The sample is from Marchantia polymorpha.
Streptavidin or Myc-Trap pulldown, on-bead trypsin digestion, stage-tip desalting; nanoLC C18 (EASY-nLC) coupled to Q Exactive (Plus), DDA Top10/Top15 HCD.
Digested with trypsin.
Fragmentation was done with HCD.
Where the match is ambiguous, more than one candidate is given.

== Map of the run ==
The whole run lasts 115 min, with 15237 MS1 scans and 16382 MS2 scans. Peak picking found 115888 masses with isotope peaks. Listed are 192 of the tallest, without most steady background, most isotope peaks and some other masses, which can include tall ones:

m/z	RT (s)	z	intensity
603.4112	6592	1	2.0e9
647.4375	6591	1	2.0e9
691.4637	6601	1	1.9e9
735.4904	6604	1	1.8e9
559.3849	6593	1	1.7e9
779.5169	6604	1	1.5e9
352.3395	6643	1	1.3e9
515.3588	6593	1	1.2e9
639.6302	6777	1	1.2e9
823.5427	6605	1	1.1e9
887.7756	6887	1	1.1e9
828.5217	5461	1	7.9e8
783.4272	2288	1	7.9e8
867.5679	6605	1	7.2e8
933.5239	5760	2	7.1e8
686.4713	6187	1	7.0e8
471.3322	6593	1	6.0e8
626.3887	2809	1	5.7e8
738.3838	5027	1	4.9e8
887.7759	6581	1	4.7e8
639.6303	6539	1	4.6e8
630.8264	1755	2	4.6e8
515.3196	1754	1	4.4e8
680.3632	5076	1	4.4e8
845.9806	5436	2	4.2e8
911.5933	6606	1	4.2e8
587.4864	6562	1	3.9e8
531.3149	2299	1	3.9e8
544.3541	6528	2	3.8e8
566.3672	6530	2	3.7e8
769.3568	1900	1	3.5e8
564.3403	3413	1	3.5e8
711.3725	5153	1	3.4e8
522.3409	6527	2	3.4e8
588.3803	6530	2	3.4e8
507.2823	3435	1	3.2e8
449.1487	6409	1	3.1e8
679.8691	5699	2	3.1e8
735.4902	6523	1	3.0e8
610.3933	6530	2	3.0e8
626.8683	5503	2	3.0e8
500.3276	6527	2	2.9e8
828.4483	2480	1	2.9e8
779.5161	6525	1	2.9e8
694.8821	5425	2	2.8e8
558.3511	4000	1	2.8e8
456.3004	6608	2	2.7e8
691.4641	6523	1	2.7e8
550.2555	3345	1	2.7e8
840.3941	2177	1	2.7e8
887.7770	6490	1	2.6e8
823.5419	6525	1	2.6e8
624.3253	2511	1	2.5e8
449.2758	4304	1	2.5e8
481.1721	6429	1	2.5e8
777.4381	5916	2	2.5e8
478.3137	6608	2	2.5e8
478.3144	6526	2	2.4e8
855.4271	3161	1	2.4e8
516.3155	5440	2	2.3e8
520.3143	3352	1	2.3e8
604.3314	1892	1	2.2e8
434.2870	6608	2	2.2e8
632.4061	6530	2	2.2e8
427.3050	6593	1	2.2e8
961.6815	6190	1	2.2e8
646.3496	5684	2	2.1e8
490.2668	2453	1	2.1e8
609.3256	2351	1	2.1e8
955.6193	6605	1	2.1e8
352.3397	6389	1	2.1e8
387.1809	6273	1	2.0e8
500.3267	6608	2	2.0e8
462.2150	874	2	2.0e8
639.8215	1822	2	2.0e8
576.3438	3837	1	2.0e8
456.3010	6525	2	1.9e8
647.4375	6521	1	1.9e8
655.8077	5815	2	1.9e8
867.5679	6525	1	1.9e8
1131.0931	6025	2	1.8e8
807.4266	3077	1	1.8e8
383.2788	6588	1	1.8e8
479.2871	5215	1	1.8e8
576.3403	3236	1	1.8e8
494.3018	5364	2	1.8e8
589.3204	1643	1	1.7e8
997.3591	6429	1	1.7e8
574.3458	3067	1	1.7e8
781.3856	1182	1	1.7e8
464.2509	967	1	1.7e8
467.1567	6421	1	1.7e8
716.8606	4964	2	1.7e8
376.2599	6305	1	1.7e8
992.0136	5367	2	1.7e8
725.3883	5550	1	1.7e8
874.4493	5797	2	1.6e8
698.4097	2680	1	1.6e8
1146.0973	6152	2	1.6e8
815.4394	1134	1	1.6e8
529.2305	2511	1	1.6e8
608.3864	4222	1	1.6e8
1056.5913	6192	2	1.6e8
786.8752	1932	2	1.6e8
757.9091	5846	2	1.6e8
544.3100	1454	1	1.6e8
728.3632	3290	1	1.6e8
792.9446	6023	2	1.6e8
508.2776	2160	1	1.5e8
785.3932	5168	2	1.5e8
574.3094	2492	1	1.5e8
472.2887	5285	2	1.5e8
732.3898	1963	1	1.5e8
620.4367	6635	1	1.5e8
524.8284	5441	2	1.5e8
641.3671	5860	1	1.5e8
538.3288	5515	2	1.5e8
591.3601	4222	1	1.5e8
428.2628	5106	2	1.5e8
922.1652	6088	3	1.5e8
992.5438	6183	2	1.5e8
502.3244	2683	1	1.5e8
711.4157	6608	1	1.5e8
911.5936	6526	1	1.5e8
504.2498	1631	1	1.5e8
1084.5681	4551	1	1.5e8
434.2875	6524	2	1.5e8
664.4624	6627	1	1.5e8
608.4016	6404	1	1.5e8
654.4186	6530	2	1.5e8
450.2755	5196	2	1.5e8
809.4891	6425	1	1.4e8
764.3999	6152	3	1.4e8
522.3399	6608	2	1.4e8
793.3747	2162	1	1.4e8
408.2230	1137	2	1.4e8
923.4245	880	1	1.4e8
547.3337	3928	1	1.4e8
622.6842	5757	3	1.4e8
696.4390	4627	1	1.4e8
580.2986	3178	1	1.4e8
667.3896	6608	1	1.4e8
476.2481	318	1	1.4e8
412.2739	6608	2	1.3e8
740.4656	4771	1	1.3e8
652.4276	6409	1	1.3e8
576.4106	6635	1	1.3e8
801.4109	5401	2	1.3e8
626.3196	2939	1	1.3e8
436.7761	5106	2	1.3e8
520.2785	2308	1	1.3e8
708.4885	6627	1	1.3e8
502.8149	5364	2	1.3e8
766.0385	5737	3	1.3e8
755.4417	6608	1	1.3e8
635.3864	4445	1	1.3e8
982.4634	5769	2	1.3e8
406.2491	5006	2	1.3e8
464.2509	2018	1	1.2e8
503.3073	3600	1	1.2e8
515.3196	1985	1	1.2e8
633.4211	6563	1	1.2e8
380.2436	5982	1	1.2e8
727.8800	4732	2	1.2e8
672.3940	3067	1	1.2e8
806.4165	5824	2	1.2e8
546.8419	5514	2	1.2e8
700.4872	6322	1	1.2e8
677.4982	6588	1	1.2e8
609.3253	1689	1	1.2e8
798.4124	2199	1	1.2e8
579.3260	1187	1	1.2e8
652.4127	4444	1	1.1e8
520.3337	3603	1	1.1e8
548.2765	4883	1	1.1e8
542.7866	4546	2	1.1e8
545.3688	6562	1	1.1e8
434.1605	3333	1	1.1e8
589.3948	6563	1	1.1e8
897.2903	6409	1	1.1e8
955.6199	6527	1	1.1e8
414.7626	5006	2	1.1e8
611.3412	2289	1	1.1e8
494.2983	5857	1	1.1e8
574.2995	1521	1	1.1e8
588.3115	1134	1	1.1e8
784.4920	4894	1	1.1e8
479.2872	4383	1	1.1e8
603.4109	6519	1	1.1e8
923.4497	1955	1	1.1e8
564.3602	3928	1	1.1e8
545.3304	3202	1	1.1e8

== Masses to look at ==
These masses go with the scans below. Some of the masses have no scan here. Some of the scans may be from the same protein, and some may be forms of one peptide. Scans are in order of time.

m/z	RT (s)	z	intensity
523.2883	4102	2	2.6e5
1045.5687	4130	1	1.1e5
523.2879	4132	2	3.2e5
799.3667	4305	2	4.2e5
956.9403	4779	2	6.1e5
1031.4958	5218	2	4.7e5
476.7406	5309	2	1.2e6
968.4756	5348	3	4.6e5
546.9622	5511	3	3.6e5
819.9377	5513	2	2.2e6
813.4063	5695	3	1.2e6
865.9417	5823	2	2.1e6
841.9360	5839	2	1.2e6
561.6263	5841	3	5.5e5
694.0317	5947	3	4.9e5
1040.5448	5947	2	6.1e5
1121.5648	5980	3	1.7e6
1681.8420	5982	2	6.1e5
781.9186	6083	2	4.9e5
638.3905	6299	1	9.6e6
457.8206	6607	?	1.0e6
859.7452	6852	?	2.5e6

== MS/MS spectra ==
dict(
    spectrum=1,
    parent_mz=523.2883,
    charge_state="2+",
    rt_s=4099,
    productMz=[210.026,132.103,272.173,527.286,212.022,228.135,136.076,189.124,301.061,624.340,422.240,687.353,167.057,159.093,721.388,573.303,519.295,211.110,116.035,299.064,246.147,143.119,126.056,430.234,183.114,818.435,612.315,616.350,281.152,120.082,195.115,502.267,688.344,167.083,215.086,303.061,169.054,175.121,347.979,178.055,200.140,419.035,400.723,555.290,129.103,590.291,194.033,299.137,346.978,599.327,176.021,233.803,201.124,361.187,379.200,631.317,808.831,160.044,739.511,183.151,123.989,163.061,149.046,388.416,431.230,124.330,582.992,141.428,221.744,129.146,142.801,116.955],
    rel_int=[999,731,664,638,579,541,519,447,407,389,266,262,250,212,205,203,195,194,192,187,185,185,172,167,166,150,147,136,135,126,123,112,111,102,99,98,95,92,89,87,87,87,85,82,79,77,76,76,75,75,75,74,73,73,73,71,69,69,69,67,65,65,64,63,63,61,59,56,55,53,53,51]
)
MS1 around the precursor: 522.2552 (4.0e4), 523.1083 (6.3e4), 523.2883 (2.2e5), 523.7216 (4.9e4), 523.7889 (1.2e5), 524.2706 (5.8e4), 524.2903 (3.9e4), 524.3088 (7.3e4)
Marked peaks: 132.103 [y1] | 189.124 [y2] | 246.147 [y3] | 430.234 [y5] | 527.286 [y6] | 624.340 [y7] | 721.388 [y8] | 818.435 [y9] | 228.135 [b2] | 422.240 [b4] | 519.295 [b5] | 616.350 [b6] | 211.110 [b2-NH3] | 502.267 [b5-NH3] | 599.327 [b6-NH3] | 200.140 [a2] | 299.137 [internal PSGG] | 379.200 [internal PPPS] | 573.303 [internal PPPPPS]
Suggested sequence: LNPPPPPSGGL
Assignment confidence: 0.99
Protein: Uncharacterized protein (AXG93_2294s1090, A0A176WFB3)

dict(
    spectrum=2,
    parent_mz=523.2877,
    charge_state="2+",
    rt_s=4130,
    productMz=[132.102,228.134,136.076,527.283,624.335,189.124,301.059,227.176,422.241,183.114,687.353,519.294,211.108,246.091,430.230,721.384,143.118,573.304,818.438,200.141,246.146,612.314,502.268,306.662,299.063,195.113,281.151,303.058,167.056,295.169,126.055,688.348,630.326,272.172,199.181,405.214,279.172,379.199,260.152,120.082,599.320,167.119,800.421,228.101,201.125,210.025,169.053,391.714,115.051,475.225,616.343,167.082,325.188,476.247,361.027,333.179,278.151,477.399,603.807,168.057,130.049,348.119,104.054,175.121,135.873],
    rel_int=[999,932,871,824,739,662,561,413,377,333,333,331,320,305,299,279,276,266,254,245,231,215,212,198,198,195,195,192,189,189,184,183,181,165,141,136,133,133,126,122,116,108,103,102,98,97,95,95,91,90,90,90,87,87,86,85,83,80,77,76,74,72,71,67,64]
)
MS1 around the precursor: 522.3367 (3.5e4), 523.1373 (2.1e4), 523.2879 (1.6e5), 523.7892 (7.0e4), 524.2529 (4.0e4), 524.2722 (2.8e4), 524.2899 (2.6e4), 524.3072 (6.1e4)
Same precursor as scan 1. The peaks in common include scan 1's y1, y2, y3, y5, y6, y7, y8 and y9.
Marked peaks: 132.102 [y1] | 189.124 [y2] | 246.146 [y3] | 333.179 [y4] | 430.230 [y5] | 527.283 [y6] | 624.335 [y7] | 721.384 [y8] | 818.438 [y9] | 228.134 [b2] | 325.188 [b3] | 422.241 [b4] | 519.294 [b5] | 616.343 [b6] | 211.108 [b2-NH3] | 405.214 [b4-NH3] | 502.268 [b5-NH3] | 599.320 [b6-NH3] | 200.141 [a2] | 115.051 [internal GG] | 167.119 [internal PP-CO] | 195.113 [internal PP] | 379.199 [internal PPPS] | 573.304 [internal PPPPPS]
Suggested sequence: LNPPPPPSGGL
Assignment confidence: 0.99
Protein: Uncharacterized protein (AXG93_2294s1090, A0A176WFB3)

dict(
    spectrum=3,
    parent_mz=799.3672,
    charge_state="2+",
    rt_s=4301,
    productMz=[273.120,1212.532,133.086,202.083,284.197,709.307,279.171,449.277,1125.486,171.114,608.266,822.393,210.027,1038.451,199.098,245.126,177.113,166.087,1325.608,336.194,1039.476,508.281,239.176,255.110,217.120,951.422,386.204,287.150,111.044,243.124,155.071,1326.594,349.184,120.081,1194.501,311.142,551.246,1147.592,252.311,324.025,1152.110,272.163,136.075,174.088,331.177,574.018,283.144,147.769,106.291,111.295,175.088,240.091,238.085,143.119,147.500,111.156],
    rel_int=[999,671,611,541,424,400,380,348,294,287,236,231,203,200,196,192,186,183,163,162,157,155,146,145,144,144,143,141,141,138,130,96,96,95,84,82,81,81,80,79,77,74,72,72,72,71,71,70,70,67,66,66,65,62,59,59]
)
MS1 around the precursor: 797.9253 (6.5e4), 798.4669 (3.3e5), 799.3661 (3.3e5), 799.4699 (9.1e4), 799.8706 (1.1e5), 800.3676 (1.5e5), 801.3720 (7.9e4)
Marked peaks: 349.184 [y3] | 551.246 [y5] | 608.266 [y6] | 709.307 [y7] | 822.393 [y8] | 951.422 [y9] | 1038.451 [y10] | 1125.486 [y11] | 1212.532 [y12] | 1325.608 [y13] | 202.083 [b2] | 273.120 [b3] | 386.204 [b4] | 331.177 [y3-H2O] | 1194.501 [y12-H2O] | 255.110 [b3-H2O] | 174.088 [a2] | 245.126 [a3]
Suggested sequence: NSALSSSEITGSDSSR
Assignment confidence: 0.99
Protein: Uncharacterized protein (MARPO_0129s0046, A0A2R6W8I9)

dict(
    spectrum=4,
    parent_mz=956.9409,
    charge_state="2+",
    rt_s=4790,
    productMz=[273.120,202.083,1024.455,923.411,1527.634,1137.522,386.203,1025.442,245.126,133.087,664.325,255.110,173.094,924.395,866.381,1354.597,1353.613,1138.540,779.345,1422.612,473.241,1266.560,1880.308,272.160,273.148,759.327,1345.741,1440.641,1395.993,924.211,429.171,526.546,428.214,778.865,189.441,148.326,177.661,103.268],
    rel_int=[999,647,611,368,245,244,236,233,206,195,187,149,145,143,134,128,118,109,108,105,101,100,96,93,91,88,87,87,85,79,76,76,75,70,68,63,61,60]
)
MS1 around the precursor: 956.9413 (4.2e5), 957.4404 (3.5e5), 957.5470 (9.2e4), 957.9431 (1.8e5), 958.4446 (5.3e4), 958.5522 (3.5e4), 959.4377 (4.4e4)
Relative to scan 3, the neutral mass is about 315.15 Da heavier. Recurring here: that scan's b2, b3 and b4. Moved by the same mass: scan 3's y3 to 664.325 (y6 here), y5 to 866.381 (y8 here), y6 to 923.411 (y9 here), y7 to 1024.455 (y10 here), y8 to 1137.522 (y11 here).
Marked peaks: 664.325 [y6] | 779.345 [y7] | 866.381 [y8] | 923.411 [y9] | 1024.455 [y10] | 1137.522 [y11] | 1266.560 [y12] | 1353.613 [y13] | 1440.641 [y14] | 202.083 [b2] | 273.120 [b3] | 386.203 [b4] | 473.241 [b5] | 1422.612 [y14-H2O] | 255.110 [b3-H2O] | 759.327 [b8-NH3] | 245.126 [a3] | 272.160 [internal SAL]
Suggested sequence: NSALSSSEITGSDSSRDLS
Assignment confidence: 0.99
Protein: Uncharacterized protein (MARPO_0129s0046, A0A2R6W8I9)

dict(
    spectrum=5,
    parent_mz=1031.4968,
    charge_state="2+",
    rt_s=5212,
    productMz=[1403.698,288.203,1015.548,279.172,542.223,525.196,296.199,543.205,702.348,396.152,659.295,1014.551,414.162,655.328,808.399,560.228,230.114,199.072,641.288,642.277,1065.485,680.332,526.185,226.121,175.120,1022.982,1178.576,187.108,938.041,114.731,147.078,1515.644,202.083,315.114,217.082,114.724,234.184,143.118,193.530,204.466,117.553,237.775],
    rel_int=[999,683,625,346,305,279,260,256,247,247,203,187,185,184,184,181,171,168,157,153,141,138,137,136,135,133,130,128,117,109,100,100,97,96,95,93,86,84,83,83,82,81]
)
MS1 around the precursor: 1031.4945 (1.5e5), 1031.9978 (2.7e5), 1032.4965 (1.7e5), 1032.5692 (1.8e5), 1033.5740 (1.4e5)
Marked peaks: 175.120 [y1] | 288.203 [y2] | 680.332 [y6] | 808.399 [y7] | 1065.485 [y10] | 1178.576 [y11] | 1403.698 [y13] | 702.348 [y13++] | 230.114 [b2] | 560.228 [b5] | 659.295 [b6] | 414.162 [b4-NH3] | 542.223 [b5-H2O] | 543.205 [b5-NH3] | 641.288 [b6-H2O] | 642.277 [b6-NH3] | 1022.982 [parent-NH3++] | 199.072 [internal SE-H2O] | 202.083 [internal NS] | 217.082 [internal SE] | 226.121 [internal PQ]
Suggested sequence: QTNSEVPQIAADQGYGDIR
Assignment confidence: 0.99
Protein: Uncharacterized protein (MARPO_0129s0046, A0A2R6W8I9)

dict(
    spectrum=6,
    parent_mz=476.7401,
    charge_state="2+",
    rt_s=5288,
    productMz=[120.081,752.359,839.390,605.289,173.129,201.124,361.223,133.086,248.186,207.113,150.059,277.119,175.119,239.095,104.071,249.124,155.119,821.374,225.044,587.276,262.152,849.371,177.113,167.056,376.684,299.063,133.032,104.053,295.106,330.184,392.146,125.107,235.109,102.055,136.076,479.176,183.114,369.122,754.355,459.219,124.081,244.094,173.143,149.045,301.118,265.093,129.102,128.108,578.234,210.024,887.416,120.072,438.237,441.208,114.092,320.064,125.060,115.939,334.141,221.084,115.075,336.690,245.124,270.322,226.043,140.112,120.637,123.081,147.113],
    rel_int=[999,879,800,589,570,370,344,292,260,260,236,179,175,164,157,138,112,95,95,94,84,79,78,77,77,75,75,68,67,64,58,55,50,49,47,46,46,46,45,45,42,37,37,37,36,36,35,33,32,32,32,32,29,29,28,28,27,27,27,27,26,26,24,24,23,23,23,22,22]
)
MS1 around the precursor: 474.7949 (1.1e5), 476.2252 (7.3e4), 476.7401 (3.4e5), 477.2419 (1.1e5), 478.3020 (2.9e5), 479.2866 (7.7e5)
Marked peaks: 175.119 [y1] | 262.152 [y2] | 361.223 [y3] | 605.289 [y5] | 752.359 [y6] | 376.684 [y6++] | 839.390 [y7] | 201.124 [b2] | 245.124 [y2-NH3] | 587.276 [y5-H2O] | 821.374 [y7-H2O] | 183.114 [b2-H2O] | 330.184 [b3-H2O] | 459.219 [b4-H2O] | 173.129 [a2] | 207.113 [internal SF-CO] | 235.109 [internal SF] | 249.124 [internal FE-CO] | 277.119 [internal FE] | 392.146 [internal FED] | 479.176 [internal SFED] | 102.055 [imm(E)] | 120.081 [imm(F)]
Suggested sequence: LSFEDVSR
Assignment confidence: 0.99
Protein: Uncharacterized protein (MARPO_0129s0046, A0A2R6W8I9)

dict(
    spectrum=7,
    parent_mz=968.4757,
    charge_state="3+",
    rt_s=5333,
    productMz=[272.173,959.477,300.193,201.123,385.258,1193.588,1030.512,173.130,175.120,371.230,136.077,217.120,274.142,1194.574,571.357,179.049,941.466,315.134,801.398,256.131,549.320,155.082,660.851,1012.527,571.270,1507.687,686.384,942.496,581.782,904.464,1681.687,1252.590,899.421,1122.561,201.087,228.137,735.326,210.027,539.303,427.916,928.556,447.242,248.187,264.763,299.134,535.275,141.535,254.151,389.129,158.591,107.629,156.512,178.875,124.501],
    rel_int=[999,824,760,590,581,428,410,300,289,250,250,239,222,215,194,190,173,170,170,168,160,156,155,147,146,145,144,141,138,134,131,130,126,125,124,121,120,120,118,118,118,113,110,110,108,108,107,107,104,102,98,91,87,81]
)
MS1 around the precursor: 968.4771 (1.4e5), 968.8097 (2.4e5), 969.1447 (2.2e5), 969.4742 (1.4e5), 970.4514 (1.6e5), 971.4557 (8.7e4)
Marked peaks: 175.120 [y1] | 272.173 [y2] | 385.258 [y3] | 571.357 [y5] | 686.384 [y6] | 801.398 [y7] | 959.477 [y9] | 1030.512 [y10] | 1193.588 [y11] | 1507.687 [y15] | 201.123 [b2] | 300.193 [b3] | 371.230 [b4] | 1012.527 [b11] | 941.466 [y9-H2O] | 1122.561 [b13-H2O] | 173.130 [a2] | 201.087 [internal EA] | 228.137 [internal VAG] | 389.129 [internal GTDD] | 571.270 [internal PADSTV] | 136.077 [imm(Y)]
Suggested sequence: TVVAPADSTVAGAGAGAGGEAYAGTDDSVLPR
Assignment confidence: 0.90
Protein: Uncharacterized protein (MARPO_0129s0046, A0A2R6W8I9)

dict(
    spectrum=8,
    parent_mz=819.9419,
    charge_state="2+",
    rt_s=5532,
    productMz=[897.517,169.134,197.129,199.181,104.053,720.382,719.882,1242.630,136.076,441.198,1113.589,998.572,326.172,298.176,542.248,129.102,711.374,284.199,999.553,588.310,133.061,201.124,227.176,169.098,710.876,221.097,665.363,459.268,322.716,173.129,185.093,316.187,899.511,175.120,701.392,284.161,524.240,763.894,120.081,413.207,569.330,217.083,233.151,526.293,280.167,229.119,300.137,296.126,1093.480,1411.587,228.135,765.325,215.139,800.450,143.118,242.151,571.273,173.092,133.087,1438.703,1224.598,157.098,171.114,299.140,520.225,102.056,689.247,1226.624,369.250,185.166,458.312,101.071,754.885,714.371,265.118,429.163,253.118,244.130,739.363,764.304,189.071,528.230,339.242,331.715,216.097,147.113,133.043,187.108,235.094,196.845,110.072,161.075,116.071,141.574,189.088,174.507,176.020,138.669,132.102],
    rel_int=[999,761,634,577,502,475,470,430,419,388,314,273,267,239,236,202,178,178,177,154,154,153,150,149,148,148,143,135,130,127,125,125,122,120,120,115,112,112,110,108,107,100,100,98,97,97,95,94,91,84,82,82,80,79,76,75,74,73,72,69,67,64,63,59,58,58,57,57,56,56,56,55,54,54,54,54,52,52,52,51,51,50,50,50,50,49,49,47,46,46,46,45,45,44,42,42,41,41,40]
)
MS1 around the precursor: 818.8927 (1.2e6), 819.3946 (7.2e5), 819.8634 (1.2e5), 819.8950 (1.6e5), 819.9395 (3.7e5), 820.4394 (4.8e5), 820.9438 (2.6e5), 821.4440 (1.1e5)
Marked peaks: 175.120 [y1] | 459.268 [y4] | 588.310 [y5] | 701.392 [y6] | 897.517 [y8] | 998.572 [y9] | 1113.589 [y10] | 1242.630 [y11] | 719.882 [y13++] | 201.124 [b2] | 298.176 [b3] | 526.293 [b5] | 710.876 [y13-H2O++] | 711.374 [y13-NH3++] | 754.885 [y14-NH3++] | 280.167 [b3-H2O] | 173.129 [a2] | 284.161 [internal SPV] | 326.172 [internal PVE] | 413.207 [internal SPVE] | 441.198 [internal PVED] | 542.248 [internal PVEDT] | 102.056 [imm(E)] | 720.382 [y13++ M+1]
Suggested sequence: ISPVEDTPVIENGIR
Assignment confidence: 0.99
Protein: Uncharacterized protein (MARPO_0129s0046, A0A2R6W8I9)

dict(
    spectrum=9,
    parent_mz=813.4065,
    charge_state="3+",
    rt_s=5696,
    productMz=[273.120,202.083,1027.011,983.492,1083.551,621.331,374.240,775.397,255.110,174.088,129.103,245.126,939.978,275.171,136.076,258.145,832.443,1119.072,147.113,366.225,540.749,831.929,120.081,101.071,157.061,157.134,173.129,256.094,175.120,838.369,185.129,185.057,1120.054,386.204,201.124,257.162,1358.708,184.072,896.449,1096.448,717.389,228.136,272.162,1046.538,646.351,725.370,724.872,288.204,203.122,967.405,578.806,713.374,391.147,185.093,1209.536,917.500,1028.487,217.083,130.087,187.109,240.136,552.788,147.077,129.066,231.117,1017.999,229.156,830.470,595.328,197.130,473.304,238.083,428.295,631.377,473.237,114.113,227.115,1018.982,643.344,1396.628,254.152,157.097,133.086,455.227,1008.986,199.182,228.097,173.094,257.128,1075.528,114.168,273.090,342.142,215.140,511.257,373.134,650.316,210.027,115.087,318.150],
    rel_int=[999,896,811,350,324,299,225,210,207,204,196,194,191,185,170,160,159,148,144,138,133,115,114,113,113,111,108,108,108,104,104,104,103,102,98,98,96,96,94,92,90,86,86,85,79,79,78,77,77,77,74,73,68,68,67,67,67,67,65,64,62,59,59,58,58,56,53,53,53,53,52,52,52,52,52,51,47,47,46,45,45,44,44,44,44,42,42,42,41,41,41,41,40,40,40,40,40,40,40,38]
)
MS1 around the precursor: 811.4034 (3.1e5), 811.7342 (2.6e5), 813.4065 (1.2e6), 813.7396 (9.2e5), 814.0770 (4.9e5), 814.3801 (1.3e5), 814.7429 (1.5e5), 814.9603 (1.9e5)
Relative to scan 4, the neutral mass is about 525.33 Da heavier. The peaks in common include scan 4's b2, b3, b4 and b5.
Marked peaks: 147.113 [y1] | 275.171 [y2] | 374.240 [y3] | 473.304 [y4] | 631.377 [y6] | 595.328 [y11++] | 724.872 [y14++] | 775.397 [y15++] | 939.978 [y18++] | 983.492 [y19++] | 1027.011 [y20++] | 1083.551 [y21++] | 1119.072 [y22++] | 202.083 [b2] | 273.120 [b3] | 386.204 [b4] | 473.237 [b5] | 129.103 [y1-H2O] | 130.087 [y1-NH3] | 257.162 [y2-H2O] | 258.145 [y2-NH3] | 1017.999 [y20-H2O++] | 184.072 [b2-H2O] | 185.057 [b2-NH3] | 255.110 [b3-H2O] | 256.094 [b3-NH3] | 455.227 [b5-H2O] | 174.088 [a2] | 245.126 [a3] | 157.134 [internal AL-CO] | 173.129 [internal LS-CO] | 185.129 [internal AL] | 197.130 [internal IT-H2O] | 201.124 [internal LS] | 215.140 [internal IT] | 217.083 [internal SE] | 228.136 [internal VQ] | 254.152 [internal SAL-H2O] | 272.162 [internal SAL] | 391.147 [internal SSSE] | 101.071 [imm(Q)] | 725.370 [y14++ M+1]
Suggested sequence: NSALSSSEITGSDSSRDLSAVVQK
Assignment confidence: 0.99
Protein: Uncharacterized protein (MARPO_0129s0046, A0A2R6W8I9)

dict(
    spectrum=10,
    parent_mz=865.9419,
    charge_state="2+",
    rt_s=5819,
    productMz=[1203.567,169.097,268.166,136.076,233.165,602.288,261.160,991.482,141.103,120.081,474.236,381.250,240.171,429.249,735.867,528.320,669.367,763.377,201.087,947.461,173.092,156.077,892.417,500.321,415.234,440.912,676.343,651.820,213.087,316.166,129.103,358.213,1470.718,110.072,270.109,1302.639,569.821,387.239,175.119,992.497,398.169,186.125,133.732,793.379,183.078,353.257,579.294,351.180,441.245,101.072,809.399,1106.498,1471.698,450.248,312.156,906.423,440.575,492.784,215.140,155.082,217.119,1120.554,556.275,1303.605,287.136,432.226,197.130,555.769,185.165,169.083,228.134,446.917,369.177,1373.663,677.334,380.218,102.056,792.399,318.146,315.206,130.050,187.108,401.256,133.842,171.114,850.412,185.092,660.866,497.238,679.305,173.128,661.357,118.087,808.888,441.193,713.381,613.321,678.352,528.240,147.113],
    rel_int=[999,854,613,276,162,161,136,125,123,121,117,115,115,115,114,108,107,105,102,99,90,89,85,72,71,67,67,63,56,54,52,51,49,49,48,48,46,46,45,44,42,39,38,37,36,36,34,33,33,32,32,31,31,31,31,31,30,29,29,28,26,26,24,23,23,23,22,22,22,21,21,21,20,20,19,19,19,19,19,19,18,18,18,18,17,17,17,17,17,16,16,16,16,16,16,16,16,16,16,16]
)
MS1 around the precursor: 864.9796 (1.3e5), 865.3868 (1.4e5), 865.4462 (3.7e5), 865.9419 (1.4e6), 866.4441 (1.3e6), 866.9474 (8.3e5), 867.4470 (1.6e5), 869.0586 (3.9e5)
Marked peaks: 175.119 [y1] | 450.248 [y3] | 579.294 [y4] | 676.343 [y5] | 763.377 [y6] | 892.417 [y7] | 991.482 [y8] | 1203.567 [y10] | 602.288 [y10++] | 1302.639 [y11] | 651.820 [y11++] | 1373.663 [y12] | 1470.718 [y13] | 735.867 [y13++] | 809.399 [y14++] | 261.160 [b2] | 358.213 [b3] | 429.249 [b4] | 528.320 [b5] | 233.165 [a2] | 401.256 [a4] | 500.321 [a5] | 268.166 [internal PAV] | 312.156 [internal VPD] | 316.166 [internal FPA] | 415.234 [internal FPAV] | 101.072 [imm(Q)] | 102.056 [imm(E)] | 120.081 [imm(F)]
Suggested sequence: IFPAVPDVESPEFQR
Assignment confidence: 0.99
Protein: magnesium-protoporphyrin IX monomethyl ester (oxidative) cyclase (AXG93_3884s1390, A0A176WAM2)

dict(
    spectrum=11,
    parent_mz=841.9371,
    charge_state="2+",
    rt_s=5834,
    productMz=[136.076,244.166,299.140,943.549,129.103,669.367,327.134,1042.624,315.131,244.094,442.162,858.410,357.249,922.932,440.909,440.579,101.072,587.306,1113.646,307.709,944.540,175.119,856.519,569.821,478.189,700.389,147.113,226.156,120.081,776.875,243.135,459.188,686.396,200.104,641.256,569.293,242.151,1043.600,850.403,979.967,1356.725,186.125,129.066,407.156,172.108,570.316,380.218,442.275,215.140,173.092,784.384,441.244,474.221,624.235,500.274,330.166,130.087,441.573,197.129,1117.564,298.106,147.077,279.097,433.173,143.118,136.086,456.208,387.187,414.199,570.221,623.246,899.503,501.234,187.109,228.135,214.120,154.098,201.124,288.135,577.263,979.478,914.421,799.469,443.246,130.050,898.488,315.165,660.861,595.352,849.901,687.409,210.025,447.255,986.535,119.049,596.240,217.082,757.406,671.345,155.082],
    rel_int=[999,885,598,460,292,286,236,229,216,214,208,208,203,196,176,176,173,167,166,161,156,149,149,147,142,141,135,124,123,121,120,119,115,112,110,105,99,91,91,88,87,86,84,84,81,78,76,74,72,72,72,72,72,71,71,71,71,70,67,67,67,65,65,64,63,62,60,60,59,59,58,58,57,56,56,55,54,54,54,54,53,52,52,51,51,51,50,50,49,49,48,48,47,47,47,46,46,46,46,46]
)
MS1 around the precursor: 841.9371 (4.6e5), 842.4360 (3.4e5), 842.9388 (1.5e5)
Marked peaks: 147.113 [y1] | 244.166 [y2] | 357.249 [y3] | 856.519 [y8] | 943.549 [y9] | 1042.624 [y10] | 1113.646 [y11] | 1356.725 [y13] | 327.134 [b2] | 442.162 [b3] | 570.221 [b4] | 641.256 [b5] | 129.103 [y1-H2O] | 130.087 [y1-NH3] | 226.156 [y2-H2O] | 623.246 [b5-H2O] | 624.235 [b5-NH3] | 299.140 [a2] | 315.131 [internal DQA] | 315.165 [internal AVSG] | 330.166 [internal ISE] | 387.187 [internal GISE] | 407.156 [internal YDQ] | 414.199 [internal DQAV] | 101.072 [imm(Q)] | 136.076 [imm(Y)]
Suggested sequence: YYDQAVSGISEIIPK
Assignment confidence: 0.99
Protein: Uncharacterized protein (AXG93_2294s1090, A0A176WFB3)

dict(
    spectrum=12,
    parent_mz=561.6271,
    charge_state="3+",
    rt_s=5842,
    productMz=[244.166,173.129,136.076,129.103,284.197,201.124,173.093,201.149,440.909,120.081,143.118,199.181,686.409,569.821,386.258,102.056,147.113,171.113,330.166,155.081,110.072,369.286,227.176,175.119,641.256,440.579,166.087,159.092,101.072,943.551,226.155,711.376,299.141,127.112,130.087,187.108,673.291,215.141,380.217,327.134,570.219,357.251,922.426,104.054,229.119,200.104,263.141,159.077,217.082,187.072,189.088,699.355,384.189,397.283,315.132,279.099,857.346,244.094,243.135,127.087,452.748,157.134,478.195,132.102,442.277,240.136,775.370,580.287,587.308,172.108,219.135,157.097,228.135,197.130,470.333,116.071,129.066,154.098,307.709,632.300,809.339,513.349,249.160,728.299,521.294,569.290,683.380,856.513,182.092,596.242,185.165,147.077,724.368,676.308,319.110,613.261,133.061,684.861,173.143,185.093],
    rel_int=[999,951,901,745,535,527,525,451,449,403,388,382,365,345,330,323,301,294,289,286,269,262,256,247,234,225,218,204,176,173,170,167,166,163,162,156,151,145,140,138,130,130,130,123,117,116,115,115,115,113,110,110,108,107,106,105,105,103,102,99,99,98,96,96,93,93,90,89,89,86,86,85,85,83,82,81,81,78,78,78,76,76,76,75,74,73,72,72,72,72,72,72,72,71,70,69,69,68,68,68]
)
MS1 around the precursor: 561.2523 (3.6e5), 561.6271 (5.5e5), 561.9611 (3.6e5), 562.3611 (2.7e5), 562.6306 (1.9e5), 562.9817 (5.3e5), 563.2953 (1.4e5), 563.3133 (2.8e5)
The same neutral mass as scan 11, in a different charge state and at about the same time. The peaks in common include that scan's b2, b4, b5, y1, y2, y3, y8 and y9.
Marked peaks: 147.113 [y1] | 244.166 [y2] | 357.251 [y3] | 470.333 [y4] | 686.409 [y6] | 856.513 [y8] | 943.551 [y9] | 327.134 [b2] | 570.219 [b4] | 641.256 [b5] | 129.103 [y1-H2O] | 130.087 [y1-NH3] | 226.155 [y2-H2O] | 299.141 [a2] | 613.261 [a5] | 315.132 [internal DQA] | 330.166 [internal ISE] | 478.195 [internal YDQA] | 101.072 [imm(Q)] | 102.056 [imm(E)] | 136.076 [imm(Y)]
Suggested sequence: YYDQAVSGISEIIPK
Assignment confidence: 0.99
Protein: Uncharacterized protein (AXG93_2294s1090, A0A176WFB3)

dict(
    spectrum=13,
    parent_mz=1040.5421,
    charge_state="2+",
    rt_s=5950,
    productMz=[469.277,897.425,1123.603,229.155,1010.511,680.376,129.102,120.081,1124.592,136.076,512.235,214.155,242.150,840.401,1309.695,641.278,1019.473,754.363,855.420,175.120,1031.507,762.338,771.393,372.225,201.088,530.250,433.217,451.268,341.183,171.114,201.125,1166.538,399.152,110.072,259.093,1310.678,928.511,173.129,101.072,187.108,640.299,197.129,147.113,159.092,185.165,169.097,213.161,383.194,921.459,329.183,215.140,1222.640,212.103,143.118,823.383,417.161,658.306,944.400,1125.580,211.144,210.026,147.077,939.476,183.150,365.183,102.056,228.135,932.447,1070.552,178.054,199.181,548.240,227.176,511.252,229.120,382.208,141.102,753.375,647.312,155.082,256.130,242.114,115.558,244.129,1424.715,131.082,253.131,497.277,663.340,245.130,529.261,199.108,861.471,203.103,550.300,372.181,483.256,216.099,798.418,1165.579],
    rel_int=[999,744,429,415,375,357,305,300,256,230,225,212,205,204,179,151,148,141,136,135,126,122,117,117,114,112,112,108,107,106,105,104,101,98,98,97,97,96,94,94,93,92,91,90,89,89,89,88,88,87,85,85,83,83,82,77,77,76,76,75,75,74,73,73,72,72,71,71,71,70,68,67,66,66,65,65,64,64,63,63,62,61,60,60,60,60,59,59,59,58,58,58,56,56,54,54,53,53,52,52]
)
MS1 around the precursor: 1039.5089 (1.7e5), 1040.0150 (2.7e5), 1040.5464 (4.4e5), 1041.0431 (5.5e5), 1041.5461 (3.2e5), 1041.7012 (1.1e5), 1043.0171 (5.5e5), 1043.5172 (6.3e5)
Marked peaks: 147.113 [y1] | 372.225 [y3] | 469.277 [y4] | 680.376 [y6] | 840.401 [y7] | 897.425 [y8] | 1010.511 [y9] | 1123.603 [y10] | 1309.695 [y12] | 242.150 [b2] | 329.183 [b3] | 529.261 [b5] | 658.306 [b6] | 771.393 [b7] | 129.102 [y1-H2O] | 451.268 [y4-H2O] | 663.340 [y6-NH3] | 823.383 [y7-NH3] | 382.208 [b4-H2O] | 383.194 [b4-NH3] | 511.252 [b5-H2O] | 512.235 [b5-NH3] | 640.299 [b6-H2O] | 641.278 [b6-NH3] | 753.375 [b7-H2O] | 754.363 [b7-NH3] | 939.476 [b9-H2O] | 101.072 [a1] | 214.155 [a2] | 143.118 [internal LG-CO] | 169.097 [internal SV-H2O] | 171.114 [internal LG] | 173.129 [internal LS-CO] | 185.165 [internal VL-CO] | 187.108 [internal SV] | 199.181 [internal LL-CO] | 201.088 [internal AE] | 201.125 [internal LS] | 212.103 [internal PN] | 213.161 [internal VL] | 227.176 [internal LL] | 259.093 [internal EE] | 417.161 [internal SAEE] | 102.056 [imm(E)]
Suggested sequence: QLSAEELSVLLGC[+57.0215]PNPPQK
Assignment confidence: 0.99
Protein: Uncharacterized protein (MARPO_0129s0046, A0A2R6W8I9)

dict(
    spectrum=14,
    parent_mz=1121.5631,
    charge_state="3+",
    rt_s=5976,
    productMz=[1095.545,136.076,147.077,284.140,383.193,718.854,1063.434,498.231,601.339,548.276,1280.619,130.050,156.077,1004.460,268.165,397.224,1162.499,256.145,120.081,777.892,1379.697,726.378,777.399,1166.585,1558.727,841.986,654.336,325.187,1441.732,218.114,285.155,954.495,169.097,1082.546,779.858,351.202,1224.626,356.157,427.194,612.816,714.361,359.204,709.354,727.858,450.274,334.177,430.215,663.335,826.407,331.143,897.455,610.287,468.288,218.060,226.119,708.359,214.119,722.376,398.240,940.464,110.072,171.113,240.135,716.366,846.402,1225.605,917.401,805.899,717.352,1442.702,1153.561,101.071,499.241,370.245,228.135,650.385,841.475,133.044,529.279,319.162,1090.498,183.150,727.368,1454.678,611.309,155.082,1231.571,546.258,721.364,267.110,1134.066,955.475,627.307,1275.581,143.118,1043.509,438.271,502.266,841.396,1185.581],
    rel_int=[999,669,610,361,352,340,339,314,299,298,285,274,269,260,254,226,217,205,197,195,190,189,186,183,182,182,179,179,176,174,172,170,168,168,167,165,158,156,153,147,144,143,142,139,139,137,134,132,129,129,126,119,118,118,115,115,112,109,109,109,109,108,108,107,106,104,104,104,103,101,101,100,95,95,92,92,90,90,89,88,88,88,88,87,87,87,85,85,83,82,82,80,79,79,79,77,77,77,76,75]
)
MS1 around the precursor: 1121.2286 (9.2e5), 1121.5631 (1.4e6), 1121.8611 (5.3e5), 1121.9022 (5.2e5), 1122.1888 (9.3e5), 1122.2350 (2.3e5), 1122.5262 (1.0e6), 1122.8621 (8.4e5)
Marked peaks: 359.204 [y3] | 717.352 [y7] | 846.402 [y8] | 1004.460 [y10] | 1231.571 [y12] | 1441.732 [y14] | 721.364 [y14++] | 468.288 [b5] | 450.274 [b5-H2O] | 650.385 [b7-H2O] | 120.081 [imm(F)]
Suggested sequence: SIPGLTVPSPDSGATGSFFTPINISAETGAESPR with an M+2 precursor
Assignment confidence: 0.60
Protein: Uncharacterized protein (MARPO_0129s0046, A0A2R6W8I9), if the peptide is right

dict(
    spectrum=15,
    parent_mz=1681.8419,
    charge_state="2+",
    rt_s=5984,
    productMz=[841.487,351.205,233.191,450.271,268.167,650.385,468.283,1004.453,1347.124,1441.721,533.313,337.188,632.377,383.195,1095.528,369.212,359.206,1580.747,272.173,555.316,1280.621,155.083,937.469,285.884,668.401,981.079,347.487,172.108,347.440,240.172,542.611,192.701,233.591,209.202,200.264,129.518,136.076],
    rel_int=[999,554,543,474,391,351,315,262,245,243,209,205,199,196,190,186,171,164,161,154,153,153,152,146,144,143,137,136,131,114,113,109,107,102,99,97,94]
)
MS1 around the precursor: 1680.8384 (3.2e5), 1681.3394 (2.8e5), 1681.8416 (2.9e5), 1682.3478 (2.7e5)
Marked peaks: 272.173 [y2] | 359.206 [y3] | 1004.453 [y10] | 1441.721 [y14] | 1347.124 [y27++] | 1580.747 [y32++] | 468.283 [b5] | 668.401 [b7] | 337.188 [b4-H2O] | 450.271 [b5-H2O] | 650.385 [b7-H2O] | 268.167 [internal IPG] | 369.212 [internal PGLT]
Suggested sequence: SIPGLTVPSPDSGATGSFFTPINISAETGAESPR with an M+2 precursor
Assignment confidence: 0.60
Protein: Uncharacterized protein (MARPO_0129s0046, A0A2R6W8I9), if the peptide is right

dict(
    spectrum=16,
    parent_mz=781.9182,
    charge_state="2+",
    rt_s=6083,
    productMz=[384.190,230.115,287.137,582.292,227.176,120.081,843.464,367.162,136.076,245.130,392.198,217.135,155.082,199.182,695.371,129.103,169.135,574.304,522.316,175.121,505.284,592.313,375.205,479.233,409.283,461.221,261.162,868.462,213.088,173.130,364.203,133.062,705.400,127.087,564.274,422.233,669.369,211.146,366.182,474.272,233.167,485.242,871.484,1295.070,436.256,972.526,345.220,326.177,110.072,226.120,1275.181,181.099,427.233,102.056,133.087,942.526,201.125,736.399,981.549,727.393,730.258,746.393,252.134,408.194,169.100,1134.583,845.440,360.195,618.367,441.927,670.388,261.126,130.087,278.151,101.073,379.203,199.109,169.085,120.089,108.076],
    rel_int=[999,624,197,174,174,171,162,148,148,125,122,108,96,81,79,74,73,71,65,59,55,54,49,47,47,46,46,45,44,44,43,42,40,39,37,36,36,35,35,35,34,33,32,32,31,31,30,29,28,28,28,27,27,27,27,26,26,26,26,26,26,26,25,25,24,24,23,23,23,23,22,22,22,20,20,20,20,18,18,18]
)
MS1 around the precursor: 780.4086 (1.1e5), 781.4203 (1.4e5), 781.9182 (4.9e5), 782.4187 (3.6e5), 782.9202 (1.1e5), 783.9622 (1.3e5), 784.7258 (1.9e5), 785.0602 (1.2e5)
Marked peaks: 133.062 [y1] | 230.115 [y2] | 287.137 [y3] | 384.190 [y4] | 485.242 [y5] | 582.292 [y6] | 695.371 [y7] | 227.176 [b2] | 868.462 [b7] | 981.549 [b8] | 213.088 [y2-NH3] | 366.182 [y4-H2O] | 367.162 [y4-NH3] | 564.274 [y6-H2O] | 199.182 [a2] | 127.087 [internal PG-CO] | 155.082 [internal PG] | 173.130 [internal SL-CO] | 181.099 [internal PT-H2O] | 199.109 [internal PT] | 201.125 [internal SL] | 211.146 [internal LP] | 217.135 [internal PF-CO] | 245.130 [internal PF] | 252.134 [internal PGP] | 261.126 [internal YP] | 392.198 [internal PFF] | 408.194 [internal YPF] | 479.233 [internal PFFS] | 592.313 [internal PFFSL] | 120.081 [imm(F)] | 136.076 [imm(Y)]
Suggested sequence: LLYPFFSLPTPGPN
Assignment confidence: 0.99
Protein: Uncharacterized protein (MARPO_0129s0046, A0A2R6W8I9)

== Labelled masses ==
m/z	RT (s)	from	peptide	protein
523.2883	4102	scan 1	LNPPPPPSGGL	Uncharacterized protein (A0A176WFB3)
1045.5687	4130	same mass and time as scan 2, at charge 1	LNPPPPPSGGL	Uncharacterized protein (A0A176WFB3)
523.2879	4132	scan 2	LNPPPPPSGGL	Uncharacterized protein (A0A176WFB3)
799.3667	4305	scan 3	NSALSSSEITGSDSSR	Uncharacterized protein (A0A2R6W8I9)
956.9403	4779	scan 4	NSALSSSEITGSDSSRDLS	Uncharacterized protein (A0A2R6W8I9)
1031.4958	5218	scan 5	QTNSEVPQIAADQGYGDIR	Uncharacterized protein (A0A2R6W8I9)
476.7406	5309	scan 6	LSFEDVSR	Uncharacterized protein (A0A2R6W8I9)
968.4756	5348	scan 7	TVVAPADSTVAGAGAGAGGEAYAGTDDSVLPR	Uncharacterized protein (A0A2R6W8I9)
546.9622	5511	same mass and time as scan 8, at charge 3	ISPVEDTPVIENGIR	Uncharacterized protein (A0A2R6W8I9)
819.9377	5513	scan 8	ISPVEDTPVIENGIR	Uncharacterized protein (A0A2R6W8I9)
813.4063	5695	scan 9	NSALSSSEITGSDSSRDLSAVVQK	Uncharacterized protein (A0A2R6W8I9)
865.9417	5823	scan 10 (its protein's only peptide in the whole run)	IFPAVPDVESPEFQR	magnesium-protoporphyrin IX monomethyl ester (oxidative) cyclase (A0A176WAM2) (rests on one peptide)
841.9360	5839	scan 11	YYDQAVSGISEIIPK	Uncharacterized protein (A0A176WFB3)
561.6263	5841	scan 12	YYDQAVSGISEIIPK	Uncharacterized protein (A0A176WFB3)
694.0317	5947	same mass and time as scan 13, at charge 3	QLSAEELSVLLGC[+57.0215]PNPPQK	Uncharacterized protein (A0A2R6W8I9)
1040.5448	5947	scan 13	QLSAEELSVLLGC[+57.0215]PNPPQK	Uncharacterized protein (A0A2R6W8I9)
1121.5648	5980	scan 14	SIPGLTVPSPDSGATGSFFTPINISAETGAESPR with an M+2 precursor (uncertain)	Uncharacterized protein (A0A2R6W8I9), if the peptide is right
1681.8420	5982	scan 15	SIPGLTVPSPDSGATGSFFTPINISAETGAESPR with an M+2 precursor (uncertain)	Uncharacterized protein (A0A2R6W8I9), if the peptide is right
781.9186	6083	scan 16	LLYPFFSLPTPGPN	Uncharacterized protein (A0A2R6W8I9)
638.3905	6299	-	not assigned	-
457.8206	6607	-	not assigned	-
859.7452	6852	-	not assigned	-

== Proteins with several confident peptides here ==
- Scans 1, 2, 11 and 12: 2 peptides of Uncharacterized protein (AXG93_2294s1090, A0A176WFB3). These scans cover residues 85-95 and 211-225 of its 227 residues.
- Scans 3, 4, 5, 6, 7, 8, 9, 13 and 16: 9 peptides of Uncharacterized protein (MARPO_0129s0046, A0A2R6W8I9). These scans cover residues 152-183, 275-289, 315-346, 480-498, 711-729 and 832-845 of its 1281 residues. Scans 14 and 15 may belong here too.